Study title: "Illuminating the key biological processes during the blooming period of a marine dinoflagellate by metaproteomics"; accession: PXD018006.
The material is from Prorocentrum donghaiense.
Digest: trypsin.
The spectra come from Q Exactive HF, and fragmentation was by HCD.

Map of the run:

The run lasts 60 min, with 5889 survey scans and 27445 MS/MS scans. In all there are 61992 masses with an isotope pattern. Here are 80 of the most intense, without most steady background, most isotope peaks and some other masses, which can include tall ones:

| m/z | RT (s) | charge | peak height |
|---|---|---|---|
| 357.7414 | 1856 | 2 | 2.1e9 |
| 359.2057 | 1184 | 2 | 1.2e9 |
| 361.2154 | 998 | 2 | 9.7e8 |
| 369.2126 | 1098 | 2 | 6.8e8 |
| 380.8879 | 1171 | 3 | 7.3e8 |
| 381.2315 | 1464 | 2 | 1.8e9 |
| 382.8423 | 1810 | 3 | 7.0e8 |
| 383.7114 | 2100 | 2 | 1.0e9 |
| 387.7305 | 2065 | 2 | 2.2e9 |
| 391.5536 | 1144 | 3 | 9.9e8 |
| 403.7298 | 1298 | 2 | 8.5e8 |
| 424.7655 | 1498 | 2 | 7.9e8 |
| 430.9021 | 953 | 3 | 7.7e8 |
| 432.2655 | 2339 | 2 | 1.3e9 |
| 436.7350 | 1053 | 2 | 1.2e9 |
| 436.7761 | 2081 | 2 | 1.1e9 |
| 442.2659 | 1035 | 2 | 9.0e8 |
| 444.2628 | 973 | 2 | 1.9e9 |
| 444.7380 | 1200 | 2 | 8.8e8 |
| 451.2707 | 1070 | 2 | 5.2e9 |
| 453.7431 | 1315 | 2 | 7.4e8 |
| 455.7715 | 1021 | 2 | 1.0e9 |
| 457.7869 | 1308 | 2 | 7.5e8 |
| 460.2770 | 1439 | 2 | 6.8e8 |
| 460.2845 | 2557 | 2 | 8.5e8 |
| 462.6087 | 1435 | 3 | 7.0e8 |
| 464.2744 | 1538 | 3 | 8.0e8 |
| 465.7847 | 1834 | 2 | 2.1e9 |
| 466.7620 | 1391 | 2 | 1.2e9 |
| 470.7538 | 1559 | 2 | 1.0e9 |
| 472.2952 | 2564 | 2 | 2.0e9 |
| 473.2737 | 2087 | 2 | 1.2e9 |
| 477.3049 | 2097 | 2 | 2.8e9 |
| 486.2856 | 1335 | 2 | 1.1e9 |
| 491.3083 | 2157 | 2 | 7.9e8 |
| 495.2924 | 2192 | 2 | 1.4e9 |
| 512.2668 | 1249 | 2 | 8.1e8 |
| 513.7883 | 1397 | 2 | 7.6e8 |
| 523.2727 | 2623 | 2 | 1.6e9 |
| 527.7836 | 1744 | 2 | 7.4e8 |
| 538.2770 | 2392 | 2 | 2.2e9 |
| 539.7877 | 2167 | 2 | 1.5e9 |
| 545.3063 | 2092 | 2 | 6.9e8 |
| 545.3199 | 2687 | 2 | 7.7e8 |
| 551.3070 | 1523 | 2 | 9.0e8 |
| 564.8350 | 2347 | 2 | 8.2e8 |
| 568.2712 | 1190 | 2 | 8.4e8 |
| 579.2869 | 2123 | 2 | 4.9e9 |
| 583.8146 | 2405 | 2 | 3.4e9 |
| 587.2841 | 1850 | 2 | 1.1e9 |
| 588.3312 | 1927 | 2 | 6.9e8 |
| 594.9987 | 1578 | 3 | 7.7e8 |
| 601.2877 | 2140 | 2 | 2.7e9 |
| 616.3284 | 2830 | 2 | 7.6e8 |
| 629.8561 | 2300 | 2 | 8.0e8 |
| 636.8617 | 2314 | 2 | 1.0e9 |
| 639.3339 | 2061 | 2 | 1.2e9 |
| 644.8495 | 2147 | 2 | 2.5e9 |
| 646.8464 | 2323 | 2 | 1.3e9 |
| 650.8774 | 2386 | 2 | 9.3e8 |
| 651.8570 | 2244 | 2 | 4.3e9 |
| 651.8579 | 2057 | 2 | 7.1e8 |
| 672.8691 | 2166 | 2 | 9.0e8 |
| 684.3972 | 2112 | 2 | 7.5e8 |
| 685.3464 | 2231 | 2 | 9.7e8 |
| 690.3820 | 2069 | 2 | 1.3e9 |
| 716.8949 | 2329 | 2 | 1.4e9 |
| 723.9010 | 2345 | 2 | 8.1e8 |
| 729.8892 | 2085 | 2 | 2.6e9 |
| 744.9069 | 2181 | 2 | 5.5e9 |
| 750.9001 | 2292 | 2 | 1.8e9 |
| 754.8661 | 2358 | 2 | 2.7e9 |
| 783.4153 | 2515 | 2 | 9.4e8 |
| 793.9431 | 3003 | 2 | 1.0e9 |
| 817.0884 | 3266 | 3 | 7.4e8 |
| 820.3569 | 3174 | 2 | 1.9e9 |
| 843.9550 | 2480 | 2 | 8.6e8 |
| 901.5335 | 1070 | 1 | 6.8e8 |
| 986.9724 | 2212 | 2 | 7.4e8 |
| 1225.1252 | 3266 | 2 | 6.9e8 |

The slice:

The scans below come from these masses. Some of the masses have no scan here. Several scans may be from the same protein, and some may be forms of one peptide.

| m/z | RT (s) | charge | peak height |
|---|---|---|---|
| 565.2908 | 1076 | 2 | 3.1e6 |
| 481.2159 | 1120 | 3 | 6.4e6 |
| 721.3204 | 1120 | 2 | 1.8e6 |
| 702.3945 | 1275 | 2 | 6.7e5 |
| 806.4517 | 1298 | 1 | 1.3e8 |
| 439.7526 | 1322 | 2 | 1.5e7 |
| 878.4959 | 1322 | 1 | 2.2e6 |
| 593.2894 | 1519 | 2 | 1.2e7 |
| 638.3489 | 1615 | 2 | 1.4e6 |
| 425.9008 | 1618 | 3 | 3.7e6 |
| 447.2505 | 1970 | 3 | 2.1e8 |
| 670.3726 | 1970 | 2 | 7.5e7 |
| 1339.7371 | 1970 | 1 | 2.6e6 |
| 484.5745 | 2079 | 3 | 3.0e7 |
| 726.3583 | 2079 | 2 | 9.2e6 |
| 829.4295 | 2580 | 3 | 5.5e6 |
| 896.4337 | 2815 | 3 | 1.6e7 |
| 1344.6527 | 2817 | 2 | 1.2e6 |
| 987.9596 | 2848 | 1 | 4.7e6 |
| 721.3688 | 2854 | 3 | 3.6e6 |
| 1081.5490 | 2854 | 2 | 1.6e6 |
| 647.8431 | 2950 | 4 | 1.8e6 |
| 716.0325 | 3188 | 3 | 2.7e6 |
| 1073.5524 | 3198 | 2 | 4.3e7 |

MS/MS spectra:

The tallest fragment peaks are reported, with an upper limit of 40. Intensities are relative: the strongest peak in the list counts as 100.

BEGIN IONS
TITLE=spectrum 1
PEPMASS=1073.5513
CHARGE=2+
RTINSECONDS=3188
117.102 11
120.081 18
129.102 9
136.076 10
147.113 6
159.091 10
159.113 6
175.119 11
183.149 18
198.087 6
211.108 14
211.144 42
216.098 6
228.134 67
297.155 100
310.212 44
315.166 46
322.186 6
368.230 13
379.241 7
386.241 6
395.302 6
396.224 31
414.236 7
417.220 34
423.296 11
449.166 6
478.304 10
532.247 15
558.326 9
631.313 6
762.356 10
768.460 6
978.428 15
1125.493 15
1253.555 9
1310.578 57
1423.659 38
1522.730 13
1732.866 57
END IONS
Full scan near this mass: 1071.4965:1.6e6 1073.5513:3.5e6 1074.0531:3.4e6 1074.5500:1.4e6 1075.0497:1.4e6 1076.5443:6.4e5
Ion assignments: 120.081 -> F immonium, 175.119 -> y1, 183.149 -> internal PL-CO, 198.087 -> internal QS-H2O, 211.108 -> b2-NH3, 211.144 -> internal PL, 216.098 -> internal QS, 228.134 -> b2, 297.155 -> b3-H2O, 310.212 -> internal VPL, 315.166 -> b3, 386.241 -> a4, 396.224 -> b4-H2O, 414.236 -> b4, 417.220 -> y3, 423.296 -> internal PLVI, 532.247 -> y4, 631.313 -> y5, 762.356 -> y6, 978.428 -> y8, 1125.493 -> y9, 1253.555 -> y10, 1310.578 -> y11, 1423.659 -> y12, 1522.730 -> y13, 1732.866 -> y15
First choice: VQSVPLVIGQFSEMVDQNR (confidence 99%)
Source protein: AAA+ ATPase domain-containing protein (PCOR1329_LOCUS32824, A0ABN9SV23, Prorocentrum cordatum)

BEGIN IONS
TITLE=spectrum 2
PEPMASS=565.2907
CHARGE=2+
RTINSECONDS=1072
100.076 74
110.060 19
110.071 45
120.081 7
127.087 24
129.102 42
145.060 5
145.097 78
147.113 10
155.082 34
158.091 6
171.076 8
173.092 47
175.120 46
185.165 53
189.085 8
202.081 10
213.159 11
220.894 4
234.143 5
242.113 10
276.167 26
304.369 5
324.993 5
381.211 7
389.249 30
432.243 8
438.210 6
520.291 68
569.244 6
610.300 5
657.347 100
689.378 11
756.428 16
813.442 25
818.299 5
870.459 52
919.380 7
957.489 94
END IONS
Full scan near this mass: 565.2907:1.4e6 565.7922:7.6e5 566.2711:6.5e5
Ion assignments: 110.071 -> H immonium, 145.060 -> internal SG, 145.097 -> a2, 155.082 -> b2-H2O, 158.091 -> y1-NH3, 171.076 -> internal TS-H2O, 173.092 -> b2, 175.120 -> y1, 189.085 -> internal TS, 202.081 -> internal SGG, 242.113 -> b3-H2O, 276.167 -> y2, 389.249 -> y3, 520.291 -> y4, 610.300 -> b7, 657.347 -> y5, 756.428 -> y6, 813.442 -> y7, 870.459 -> y8, 957.489 -> y9
First choice: ATSGGVHMLTR (confidence 99%)
Source protein: Uncharacterized protein (PCOR1329_LOCUS20559, A0ABN9RGM4, Prorocentrum cordatum)

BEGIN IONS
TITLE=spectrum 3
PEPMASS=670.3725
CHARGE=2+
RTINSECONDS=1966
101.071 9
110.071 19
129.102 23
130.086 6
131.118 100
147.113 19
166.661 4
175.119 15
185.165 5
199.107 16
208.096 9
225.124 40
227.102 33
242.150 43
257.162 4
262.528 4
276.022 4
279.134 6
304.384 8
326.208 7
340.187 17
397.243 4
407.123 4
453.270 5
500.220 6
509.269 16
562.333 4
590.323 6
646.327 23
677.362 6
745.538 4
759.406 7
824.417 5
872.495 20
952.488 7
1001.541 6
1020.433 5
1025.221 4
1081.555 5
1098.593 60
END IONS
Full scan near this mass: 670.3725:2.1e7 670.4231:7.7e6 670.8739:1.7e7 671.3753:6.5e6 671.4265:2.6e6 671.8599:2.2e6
Ion assignments: 101.071 -> Q immonium, 110.071 -> H immonium, 129.102 -> y1-H2O, 130.086 -> y1-NH3, 147.113 -> y1, 199.107 -> internal PE-CO, 225.124 -> b2-NH3, 227.102 -> internal PE, 242.150 -> b2, 257.162 -> y2-H2O, 340.187 -> internal PEL, 453.270 -> internal PELL, 500.220 -> internal HSFQ, 509.269 -> y4, 646.327 -> y5, 677.362 -> internal PELLHS, 759.406 -> y6, 872.495 -> y7, 1001.541 -> y8, 1081.555 -> y9-NH3, 1098.593 -> y9
First choice: LQPELLHSFQK (confidence 99%)
Source protein: fructose-bisphosphate aldolase (PCOR1329_LOCUS72216, A0ABN9X038, Prorocentrum cordatum)

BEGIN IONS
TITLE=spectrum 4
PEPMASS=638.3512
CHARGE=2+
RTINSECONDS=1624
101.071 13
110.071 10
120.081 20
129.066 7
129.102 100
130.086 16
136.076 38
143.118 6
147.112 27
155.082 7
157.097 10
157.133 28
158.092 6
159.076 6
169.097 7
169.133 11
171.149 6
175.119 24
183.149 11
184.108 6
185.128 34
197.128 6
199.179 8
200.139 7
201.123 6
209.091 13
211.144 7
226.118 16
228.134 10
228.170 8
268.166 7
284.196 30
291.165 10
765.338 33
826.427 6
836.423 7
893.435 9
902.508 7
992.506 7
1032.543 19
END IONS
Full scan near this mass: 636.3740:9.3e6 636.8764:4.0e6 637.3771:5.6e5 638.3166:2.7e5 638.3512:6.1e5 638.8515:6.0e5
Ion assignments: 120.081 -> F immonium, 129.102 -> y1-H2O, 130.086 -> y1-NH3, 147.112 -> y1, 157.133 -> a2, 185.128 -> b2, 284.196 -> b3, 291.165 -> y3, 765.338 -> y7, 893.435 -> y8, 992.506 -> y9
First choice: AIVVKPFDDGSK (confidence 99%)
Source protein: 60S ribosomal protein L27 (PCOR1329_LOCUS39326, A0ABN9TIU4, Prorocentrum cordatum)

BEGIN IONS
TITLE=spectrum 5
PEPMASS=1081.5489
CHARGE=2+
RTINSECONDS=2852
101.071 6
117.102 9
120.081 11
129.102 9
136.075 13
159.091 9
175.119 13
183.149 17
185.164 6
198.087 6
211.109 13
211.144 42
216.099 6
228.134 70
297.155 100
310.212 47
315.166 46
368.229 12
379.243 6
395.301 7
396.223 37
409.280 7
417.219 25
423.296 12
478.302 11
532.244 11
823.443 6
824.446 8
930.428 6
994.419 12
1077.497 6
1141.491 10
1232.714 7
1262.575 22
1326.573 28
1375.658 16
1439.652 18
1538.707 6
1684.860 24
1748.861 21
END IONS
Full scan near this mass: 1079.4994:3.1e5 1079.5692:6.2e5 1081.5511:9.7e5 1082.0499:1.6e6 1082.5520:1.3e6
Compared with scan 1, the neutral mass is about 16.00 Da heavier. Shared peaks include that scan's b2, b3, y1, y3 and y4. Moved by the same mass: scan 1's y8 to 994.419, y9 to 1141.491, y11 to 1326.573, y12 to 1439.652, y15 to 1748.861.
Ion assignments: 101.071 -> Q immonium, 120.081 -> F immonium, 175.119 -> y1, 183.149 -> internal PL-CO, 198.087 -> internal QS-H2O, 211.109 -> b2-NH3, 211.144 -> internal PL, 216.099 -> internal QS, 228.134 -> b2, 297.155 -> b3-H2O, 310.212 -> internal VPL, 315.166 -> b3, 396.223 -> b4-H2O, 409.280 -> internal VPLV, 417.219 -> y3, 423.296 -> internal PLVI, 532.244 -> y4, 930.428 -> y8-CH4SO, 994.419 -> y8, 1077.497 -> y9-CH4SO, 1141.491 -> y9, 1262.575 -> y11-CH4SO, 1326.573 -> y11, 1375.658 -> y12-CH4SO, 1439.652 -> y12, 1684.860 -> y15-CH4SO, 1748.861 -> y15
First choice: VQSVPLVIGQFSEM(ox)VDQNR (confidence 99%)
Source protein: AAA+ ATPase domain-containing protein (PCOR1329_LOCUS32824, A0ABN9SV23, Prorocentrum cordatum)

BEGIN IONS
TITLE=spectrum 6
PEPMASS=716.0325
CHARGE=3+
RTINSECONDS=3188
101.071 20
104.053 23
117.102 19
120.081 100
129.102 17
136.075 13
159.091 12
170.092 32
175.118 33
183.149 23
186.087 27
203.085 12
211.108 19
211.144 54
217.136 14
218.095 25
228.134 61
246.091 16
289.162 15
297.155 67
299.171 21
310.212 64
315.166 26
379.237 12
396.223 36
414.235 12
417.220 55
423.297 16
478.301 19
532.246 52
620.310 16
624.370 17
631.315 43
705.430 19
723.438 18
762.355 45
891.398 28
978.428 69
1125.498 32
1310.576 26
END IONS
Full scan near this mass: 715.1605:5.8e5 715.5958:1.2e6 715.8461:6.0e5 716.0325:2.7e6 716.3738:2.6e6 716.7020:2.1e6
Same neutral mass as scan 1, at another charge and at about the same time. Recurring here: that scan's y1, y3, y4, y5, y6, y8, y9 and y11.
Ion assignments: 101.071 -> Q immonium, 104.053 -> M immonium, 120.081 -> F immonium, 175.118 -> y1, 183.149 -> internal PL-CO, 186.087 -> internal GQ, 211.108 -> b2-NH3, 211.144 -> internal PL, 228.134 -> b2, 289.162 -> y2, 297.155 -> b3-H2O, 299.171 -> internal IGQ, 310.212 -> internal VPL, 315.166 -> b3, 396.223 -> b4-H2O, 414.235 -> b4, 417.220 -> y3, 423.297 -> internal PLVI, 532.246 -> y4, 624.370 -> b6, 631.315 -> y5, 705.430 -> b7-H2O, 723.438 -> b7, 762.355 -> y6, 891.398 -> y7, 978.428 -> y8, 1125.498 -> y9, 1310.576 -> y11
First choice: VQSVPLVIGQFSEMVDQNR (confidence 90%)
Source protein: AAA+ ATPase domain-containing protein (PCOR1329_LOCUS32824, A0ABN9SV23, Prorocentrum cordatum)

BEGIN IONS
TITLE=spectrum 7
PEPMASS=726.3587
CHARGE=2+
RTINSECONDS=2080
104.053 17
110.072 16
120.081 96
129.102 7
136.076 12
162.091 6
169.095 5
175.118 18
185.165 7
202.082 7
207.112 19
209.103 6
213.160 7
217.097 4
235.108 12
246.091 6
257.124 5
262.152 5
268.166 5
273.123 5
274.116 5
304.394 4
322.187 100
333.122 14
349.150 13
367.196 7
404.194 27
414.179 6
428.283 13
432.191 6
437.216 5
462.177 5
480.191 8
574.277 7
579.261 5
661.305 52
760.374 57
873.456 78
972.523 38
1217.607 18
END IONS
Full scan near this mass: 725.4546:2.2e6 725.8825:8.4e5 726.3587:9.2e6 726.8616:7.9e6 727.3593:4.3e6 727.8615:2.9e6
Ion assignments: 104.053 -> M immonium, 110.072 -> H immonium, 120.081 -> F immonium, 175.118 -> y1, 185.165 -> internal VL-CO, 202.082 -> internal SGG, 207.112 -> a2, 213.160 -> internal VL, 217.097 -> b2-H2O, 235.108 -> b2, 246.091 -> internal GGM, 274.116 -> b3-H2O, 322.187 -> y2, 333.122 -> internal SGGM, 349.150 -> b4, 437.216 -> y3, 462.177 -> b5-H2O, 480.191 -> b5, 574.277 -> y4, 579.261 -> b6, 661.305 -> y5, 760.374 -> y6, 873.456 -> y7, 972.523 -> y8, 1217.607 -> y11
First choice: FSGGMVLVSHDFR (confidence 99%)
Source protein: ATP-dependent transporter ycf16 (PCOR1329_LOCUS23328, A0ABN9RU62, Prorocentrum cordatum)

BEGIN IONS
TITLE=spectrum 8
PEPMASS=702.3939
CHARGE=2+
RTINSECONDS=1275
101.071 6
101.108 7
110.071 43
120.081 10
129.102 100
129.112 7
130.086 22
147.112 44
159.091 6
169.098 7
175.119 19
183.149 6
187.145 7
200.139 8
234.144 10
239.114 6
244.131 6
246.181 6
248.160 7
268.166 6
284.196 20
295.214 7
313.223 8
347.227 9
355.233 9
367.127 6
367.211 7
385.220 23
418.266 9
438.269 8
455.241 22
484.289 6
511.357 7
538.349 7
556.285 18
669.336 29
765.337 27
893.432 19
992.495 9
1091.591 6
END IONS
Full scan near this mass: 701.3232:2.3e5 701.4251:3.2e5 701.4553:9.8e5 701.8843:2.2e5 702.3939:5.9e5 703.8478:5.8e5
Compared with scan 4, the neutral mass is about 128.09 Da heavier. The peaks in common include scan 4's y1, y7, y8 and y9.
Ion assignments: 101.108 -> a1, 120.081 -> F immonium, 129.102 -> y1-H2O, 130.086 -> y1-NH3, 147.112 -> y1, 200.139 -> b2, 234.144 -> y2, 284.196 -> internal AIV, 295.214 -> b3-H2O, 313.223 -> b3, 511.357 -> b5, 765.337 -> y7, 893.432 -> y8, 992.495 -> y9
First choice: KAIVVKPFDDGSK (confidence 90%)
Source protein: 60S ribosomal protein L27 (PCOR1329_LOCUS39326, A0ABN9TIU4, Prorocentrum cordatum)

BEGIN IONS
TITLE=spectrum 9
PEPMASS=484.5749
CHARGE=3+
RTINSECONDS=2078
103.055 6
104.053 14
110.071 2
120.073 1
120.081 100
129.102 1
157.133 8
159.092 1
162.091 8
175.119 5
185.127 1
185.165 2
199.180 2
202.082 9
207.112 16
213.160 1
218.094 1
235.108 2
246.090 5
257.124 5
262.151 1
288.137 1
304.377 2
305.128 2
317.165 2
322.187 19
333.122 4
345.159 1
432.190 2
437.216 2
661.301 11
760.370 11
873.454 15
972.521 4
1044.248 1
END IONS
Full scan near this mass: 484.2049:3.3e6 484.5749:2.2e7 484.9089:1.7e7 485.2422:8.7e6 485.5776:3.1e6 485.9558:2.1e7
The same neutral mass as scan 7, at another charge and at about the same time. The peaks in common include that scan's b2, y1, y2, y3, y5, y6, y7 and y8.
Ion assignments: 104.053 -> M immonium, 110.071 -> H immonium, 120.081 -> F immonium, 175.119 -> y1, 185.165 -> internal VL-CO, 202.082 -> internal SGG, 207.112 -> a2, 213.160 -> internal VL, 235.108 -> b2, 246.090 -> internal GGM, 288.137 -> internal GMV, 322.187 -> y2, 333.122 -> internal SGGM, 345.159 -> internal GGMV, 437.216 -> y3, 661.301 -> y5, 760.370 -> y6, 873.454 -> y7, 972.521 -> y8
First choice: FSGGMVLVSHDFR (confidence 99%)
Source protein: ATP-dependent transporter ycf16 (PCOR1329_LOCUS23328, A0ABN9RU62, Prorocentrum cordatum)

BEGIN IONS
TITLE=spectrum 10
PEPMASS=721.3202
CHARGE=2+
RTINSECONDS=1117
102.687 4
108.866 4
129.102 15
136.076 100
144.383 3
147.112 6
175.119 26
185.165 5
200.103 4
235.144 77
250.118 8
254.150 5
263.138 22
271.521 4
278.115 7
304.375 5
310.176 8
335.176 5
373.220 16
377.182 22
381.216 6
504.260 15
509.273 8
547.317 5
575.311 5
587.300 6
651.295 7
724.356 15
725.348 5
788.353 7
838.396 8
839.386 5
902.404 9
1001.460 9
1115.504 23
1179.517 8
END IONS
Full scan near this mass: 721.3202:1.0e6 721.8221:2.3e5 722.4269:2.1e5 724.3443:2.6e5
Ion assignments: 136.076 -> Y immonium, 175.119 -> y1, 235.144 -> a2, 250.118 -> internal NY-CO, 263.138 -> b2, 278.115 -> internal NY, 373.220 -> y3, 377.182 -> b3, 504.260 -> y4, 587.300 -> y5-CH4SO, 651.295 -> y5, 724.356 -> y6-CH4SO, 788.353 -> y6, 838.396 -> y7-CH4SO, 902.404 -> y7, 1001.460 -> y8-CH4SO, 1115.504 -> y9-CH4SO
First choice: YVNYNHM(ox)MPTR (confidence 95%)
Source protein: 60S ribosomal protein L27 (PCOR1329_LOCUS39326, A0ABN9TIU4, Prorocentrum cordatum)

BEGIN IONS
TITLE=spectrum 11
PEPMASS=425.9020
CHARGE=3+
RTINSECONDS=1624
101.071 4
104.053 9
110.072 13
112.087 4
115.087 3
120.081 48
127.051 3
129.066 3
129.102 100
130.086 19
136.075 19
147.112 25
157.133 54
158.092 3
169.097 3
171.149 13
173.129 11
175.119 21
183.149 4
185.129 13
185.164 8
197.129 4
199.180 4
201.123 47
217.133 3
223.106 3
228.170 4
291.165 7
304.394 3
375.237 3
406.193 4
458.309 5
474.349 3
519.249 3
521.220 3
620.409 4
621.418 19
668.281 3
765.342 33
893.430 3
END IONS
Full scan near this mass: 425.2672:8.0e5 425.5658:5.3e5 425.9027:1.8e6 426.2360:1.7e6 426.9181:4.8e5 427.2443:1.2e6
Same neutral mass as scan 4, in a different charge state and at about the same time. Recurring here: scan 4's b2, y1, y3, y7 and y8.
Ion assignments: 120.081 -> F immonium, 129.102 -> y1-H2O, 130.086 -> y1-NH3, 147.112 -> y1, 157.133 -> a2, 185.129 -> b2, 291.165 -> y3, 406.193 -> y4, 521.220 -> y5, 668.281 -> y6, 765.342 -> y7, 893.430 -> y8
First choice: AIVVKPFDDGSK (confidence 99%)
Source protein: 60S ribosomal protein L27 (PCOR1329_LOCUS39326, A0ABN9TIU4, Prorocentrum cordatum)

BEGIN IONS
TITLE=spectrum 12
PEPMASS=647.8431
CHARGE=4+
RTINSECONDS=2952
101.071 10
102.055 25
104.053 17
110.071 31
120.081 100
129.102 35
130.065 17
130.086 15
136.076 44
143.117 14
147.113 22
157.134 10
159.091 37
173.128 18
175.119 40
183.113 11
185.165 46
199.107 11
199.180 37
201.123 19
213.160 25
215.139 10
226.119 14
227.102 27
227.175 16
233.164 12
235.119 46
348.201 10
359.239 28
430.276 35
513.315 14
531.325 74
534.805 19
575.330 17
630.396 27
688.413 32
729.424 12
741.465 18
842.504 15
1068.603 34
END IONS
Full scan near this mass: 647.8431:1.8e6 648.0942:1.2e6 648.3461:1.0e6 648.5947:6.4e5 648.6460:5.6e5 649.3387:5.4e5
Ion assignments: 102.055 -> E immonium, 110.071 -> H immonium, 120.081 -> F immonium, 173.128 -> internal VT-CO, 175.119 -> y1, 183.113 -> internal VT-H2O, 199.180 -> internal LI-CO, 201.123 -> internal VT, 227.175 -> internal LI, 235.119 -> b2, 348.201 -> b3, 359.239 -> y3, 430.276 -> y4, 513.315 -> y5-H2O, 531.325 -> y5, 575.330 -> b5, 630.396 -> y6, 688.413 -> b6
First choice: PHLINLIDSPGHVDFSSEVTAALR (confidence 90%)
Source protein: Tr-type G domain-containing protein (PCOR1329_LOCUS72743, A0ABN9X609, Prorocentrum cordatum)

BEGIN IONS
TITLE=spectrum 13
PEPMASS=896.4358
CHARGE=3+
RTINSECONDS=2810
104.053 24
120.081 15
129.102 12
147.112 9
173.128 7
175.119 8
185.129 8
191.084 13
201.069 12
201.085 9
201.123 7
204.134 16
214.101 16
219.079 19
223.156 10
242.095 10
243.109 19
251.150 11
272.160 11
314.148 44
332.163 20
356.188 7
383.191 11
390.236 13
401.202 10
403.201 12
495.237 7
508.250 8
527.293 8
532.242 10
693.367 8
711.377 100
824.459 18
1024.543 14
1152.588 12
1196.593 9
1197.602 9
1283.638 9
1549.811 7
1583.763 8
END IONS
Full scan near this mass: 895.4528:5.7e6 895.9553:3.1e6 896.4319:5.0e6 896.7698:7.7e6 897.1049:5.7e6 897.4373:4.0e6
Ion assignments: 104.053 -> M immonium, 120.081 -> F immonium, 129.102 -> y1-H2O, 147.112 -> y1, 173.128 -> internal SL-CO, 185.129 -> internal LA, 191.084 -> a2, 201.069 -> b2-H2O, 201.085 -> internal AE, 201.123 -> internal SL, 204.134 -> y2, 219.079 -> b2, 243.109 -> internal NQ, 272.160 -> internal SLA, 332.163 -> b3, 356.188 -> y7++, 390.236 -> y4, 401.202 -> internal SLAE, 403.201 -> b4, 508.250 -> internal PSHSV, 527.293 -> y5, 532.242 -> b5, 693.367 -> y7-H2O, 711.377 -> y7, 824.459 -> y8, 1024.543 -> y10, 1152.588 -> y11, 1283.638 -> y12
First choice: MSLAEINQAFGGNAMQEALPSHSVGK (confidence 99%)
Source protein: Uncharacterized protein (PCOR1329_LOCUS55831, A0ABN9V948, Prorocentrum cordatum)

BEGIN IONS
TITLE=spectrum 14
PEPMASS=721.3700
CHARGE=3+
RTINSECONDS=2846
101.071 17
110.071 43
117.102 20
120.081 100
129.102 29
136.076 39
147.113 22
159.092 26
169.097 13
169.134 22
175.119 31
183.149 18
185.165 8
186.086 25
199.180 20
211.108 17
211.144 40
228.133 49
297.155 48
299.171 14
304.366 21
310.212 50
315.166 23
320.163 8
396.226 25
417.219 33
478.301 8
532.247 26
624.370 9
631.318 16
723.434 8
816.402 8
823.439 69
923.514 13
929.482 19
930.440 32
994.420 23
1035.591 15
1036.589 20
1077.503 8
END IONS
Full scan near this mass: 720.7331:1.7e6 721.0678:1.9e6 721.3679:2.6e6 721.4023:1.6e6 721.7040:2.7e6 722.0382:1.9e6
Same neutral mass as scan 5, in a different charge state and at about the same time. The peaks in common include that scan's b2, b3, y1, y3, y4 and y8.
Ion assignments: 101.071 -> Q immonium, 120.081 -> F immonium, 175.119 -> y1, 211.108 -> b2-NH3, 228.133 -> b2, 297.155 -> b3-H2O, 299.171 -> internal IGQ, 310.212 -> internal VPL, 315.166 -> b3, 396.226 -> b4-H2O, 417.219 -> y3, 532.247 -> y4, 624.370 -> b6, 631.318 -> y5, 723.434 -> b7, 994.420 -> y8
First choice: VQSVPLVIGQFSEM(ox)VDQNR (confidence 99%)
Source protein: AAA+ ATPase domain-containing protein (PCOR1329_LOCUS32824, A0ABN9SV23, Prorocentrum cordatum)

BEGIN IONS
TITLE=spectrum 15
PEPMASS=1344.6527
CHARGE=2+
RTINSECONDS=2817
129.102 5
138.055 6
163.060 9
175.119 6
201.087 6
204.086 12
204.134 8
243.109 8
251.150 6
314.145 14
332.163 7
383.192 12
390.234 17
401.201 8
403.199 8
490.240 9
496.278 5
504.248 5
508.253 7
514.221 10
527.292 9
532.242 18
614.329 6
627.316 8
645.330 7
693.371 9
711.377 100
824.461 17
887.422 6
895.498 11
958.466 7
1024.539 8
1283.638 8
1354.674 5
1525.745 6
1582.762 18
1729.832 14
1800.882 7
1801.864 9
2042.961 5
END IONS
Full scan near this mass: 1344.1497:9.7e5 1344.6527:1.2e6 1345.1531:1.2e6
Ion assignments: 129.102 -> y1-H2O, 201.087 -> internal AE, 204.134 -> y2, 243.109 -> internal NQ, 314.145 -> internal NQA, 332.163 -> b3, 390.234 -> y4, 401.201 -> internal SLAE, 403.199 -> b4, 504.248 -> a5, 508.253 -> internal PSHSV, 527.292 -> y5, 532.242 -> b5, 614.329 -> y6, 627.316 -> b6-H2O, 645.330 -> b6, 693.371 -> y7-H2O, 711.377 -> y7, 824.461 -> y8, 887.422 -> b8, 895.498 -> y9, 958.466 -> b9, 1024.539 -> y10, 1283.638 -> y12, 1354.674 -> y13, 1525.745 -> y15, 1582.762 -> y16, 1729.832 -> y17, 1800.882 -> y18, 2042.961 -> y20
First choice: MSLAEINQAFGGNAMQEALPSHSVGK picked at isotope +1 (confidence 99%)
Source protein: Uncharacterized protein (PCOR1329_LOCUS55831, A0ABN9V948, Prorocentrum cordatum)

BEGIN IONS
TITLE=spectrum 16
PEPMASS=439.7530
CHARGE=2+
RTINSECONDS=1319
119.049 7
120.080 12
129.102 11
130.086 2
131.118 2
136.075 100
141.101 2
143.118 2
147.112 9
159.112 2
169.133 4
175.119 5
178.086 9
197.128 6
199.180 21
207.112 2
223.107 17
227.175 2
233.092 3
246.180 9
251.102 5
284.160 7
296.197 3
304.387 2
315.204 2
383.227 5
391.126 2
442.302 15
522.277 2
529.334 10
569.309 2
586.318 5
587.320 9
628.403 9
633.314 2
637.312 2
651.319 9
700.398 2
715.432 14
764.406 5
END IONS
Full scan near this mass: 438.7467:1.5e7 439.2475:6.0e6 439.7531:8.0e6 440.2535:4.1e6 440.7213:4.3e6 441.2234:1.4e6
Ion assignments: 129.102 -> y1-H2O, 130.086 -> y1-NH3, 136.075 -> Y immonium, 147.112 -> y1, 169.133 -> internal PV-CO, 197.128 -> internal PV, 223.107 -> a2, 233.092 -> b2-H2O, 246.180 -> y2, 251.102 -> b2, 284.160 -> internal VSP, 296.197 -> internal PVV, 383.227 -> internal VSPV, 442.302 -> y4, 529.334 -> y5, 628.403 -> y6, 715.432 -> y7
First choice: YSVSPVVK (confidence 99%)
Source protein: Tr-type G domain-containing protein (PCOR1329_LOCUS72743, A0ABN9X609, Prorocentrum cordatum)

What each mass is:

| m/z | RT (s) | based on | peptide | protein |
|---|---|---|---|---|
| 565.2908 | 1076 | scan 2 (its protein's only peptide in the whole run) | ATSGGVHMLTR | Uncharacterized protein (A0ABN9RGM4) (rests on one peptide) |
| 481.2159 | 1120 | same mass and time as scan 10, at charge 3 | YVNYNHM(ox)MPTR | 60S ribosomal protein L27 (A0ABN9TIU4) |
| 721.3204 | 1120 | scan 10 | YVNYNHM(ox)MPTR | 60S ribosomal protein L27 (A0ABN9TIU4) |
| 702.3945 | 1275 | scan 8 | KAIVVKPFDDGSK | 60S ribosomal protein L27 (A0ABN9TIU4) |
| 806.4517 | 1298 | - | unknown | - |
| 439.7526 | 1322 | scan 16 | YSVSPVVK | Tr-type G domain-containing protein (A0ABN9X609) |
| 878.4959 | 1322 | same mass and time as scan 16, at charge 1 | YSVSPVVK | Tr-type G domain-containing protein (A0ABN9X609) |
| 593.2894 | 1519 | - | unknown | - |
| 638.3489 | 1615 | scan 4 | AIVVKPFDDGSK | 60S ribosomal protein L27 (A0ABN9TIU4) |
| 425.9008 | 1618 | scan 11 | AIVVKPFDDGSK | 60S ribosomal protein L27 (A0ABN9TIU4) |
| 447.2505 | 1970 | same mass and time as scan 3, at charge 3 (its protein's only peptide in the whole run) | LQPELLHSFQK | fructose-bisphosphate aldolase (A0ABN9X038) (rests on one peptide) |
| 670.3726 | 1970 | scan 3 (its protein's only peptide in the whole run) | LQPELLHSFQK | fructose-bisphosphate aldolase (A0ABN9X038) (rests on one peptide) |
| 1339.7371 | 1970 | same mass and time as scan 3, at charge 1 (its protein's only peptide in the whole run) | LQPELLHSFQK | fructose-bisphosphate aldolase (A0ABN9X038) (rests on one peptide) |
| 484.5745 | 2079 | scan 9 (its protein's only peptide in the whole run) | FSGGMVLVSHDFR | ATP-dependent transporter ycf16 (A0ABN9RU62) (rests on one peptide) |
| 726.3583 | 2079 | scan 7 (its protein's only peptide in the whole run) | FSGGMVLVSHDFR | ATP-dependent transporter ycf16 (A0ABN9RU62) (rests on one peptide) |
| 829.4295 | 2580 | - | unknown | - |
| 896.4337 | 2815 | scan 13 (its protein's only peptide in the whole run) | MSLAEINQAFGGNAMQEALPSHSVGK | Uncharacterized protein (A0ABN9V948) (rests on one peptide) |
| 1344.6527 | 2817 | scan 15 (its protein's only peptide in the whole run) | MSLAEINQAFGGNAMQEALPSHSVGK picked at isotope +1 | Uncharacterized protein (A0ABN9V948) (rests on one peptide) |
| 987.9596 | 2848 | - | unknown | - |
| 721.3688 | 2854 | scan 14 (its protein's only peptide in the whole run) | VQSVPLVIGQFSEM(ox)VDQNR | AAA+ ATPase domain-containing protein (A0ABN9SV23) (rests on one peptide) |
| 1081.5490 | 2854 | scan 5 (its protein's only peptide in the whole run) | VQSVPLVIGQFSEM(ox)VDQNR | AAA+ ATPase domain-containing protein (A0ABN9SV23) (rests on one peptide) |
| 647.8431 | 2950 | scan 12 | PHLINLIDSPGHVDFSSEVTAALR | Tr-type G domain-containing protein (A0ABN9X609) |
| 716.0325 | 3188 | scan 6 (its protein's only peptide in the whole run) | VQSVPLVIGQFSEMVDQNR | AAA+ ATPase domain-containing protein (A0ABN9SV23) (rests on one peptide) |
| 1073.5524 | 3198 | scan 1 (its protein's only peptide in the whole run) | VQSVPLVIGQFSEMVDQNR | AAA+ ATPase domain-containing protein (A0ABN9SV23) (rests on one peptide) |

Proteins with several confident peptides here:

- Scans 4, 8, 10 and 11: 3 peptides of 60S ribosomal protein L27 (PCOR1329_LOCUS39326, A0ABN9TIU4, Prorocentrum cordatum). These scans cover residues 90-102 and 142-152 of its 215 residues.
- Scans 12 and 16: 2 peptides of Tr-type G domain-containing protein (PCOR1329_LOCUS72743, A0ABN9X609, Prorocentrum cordatum). These scans cover residues 68-91 and 455-462 of its 1016 residues.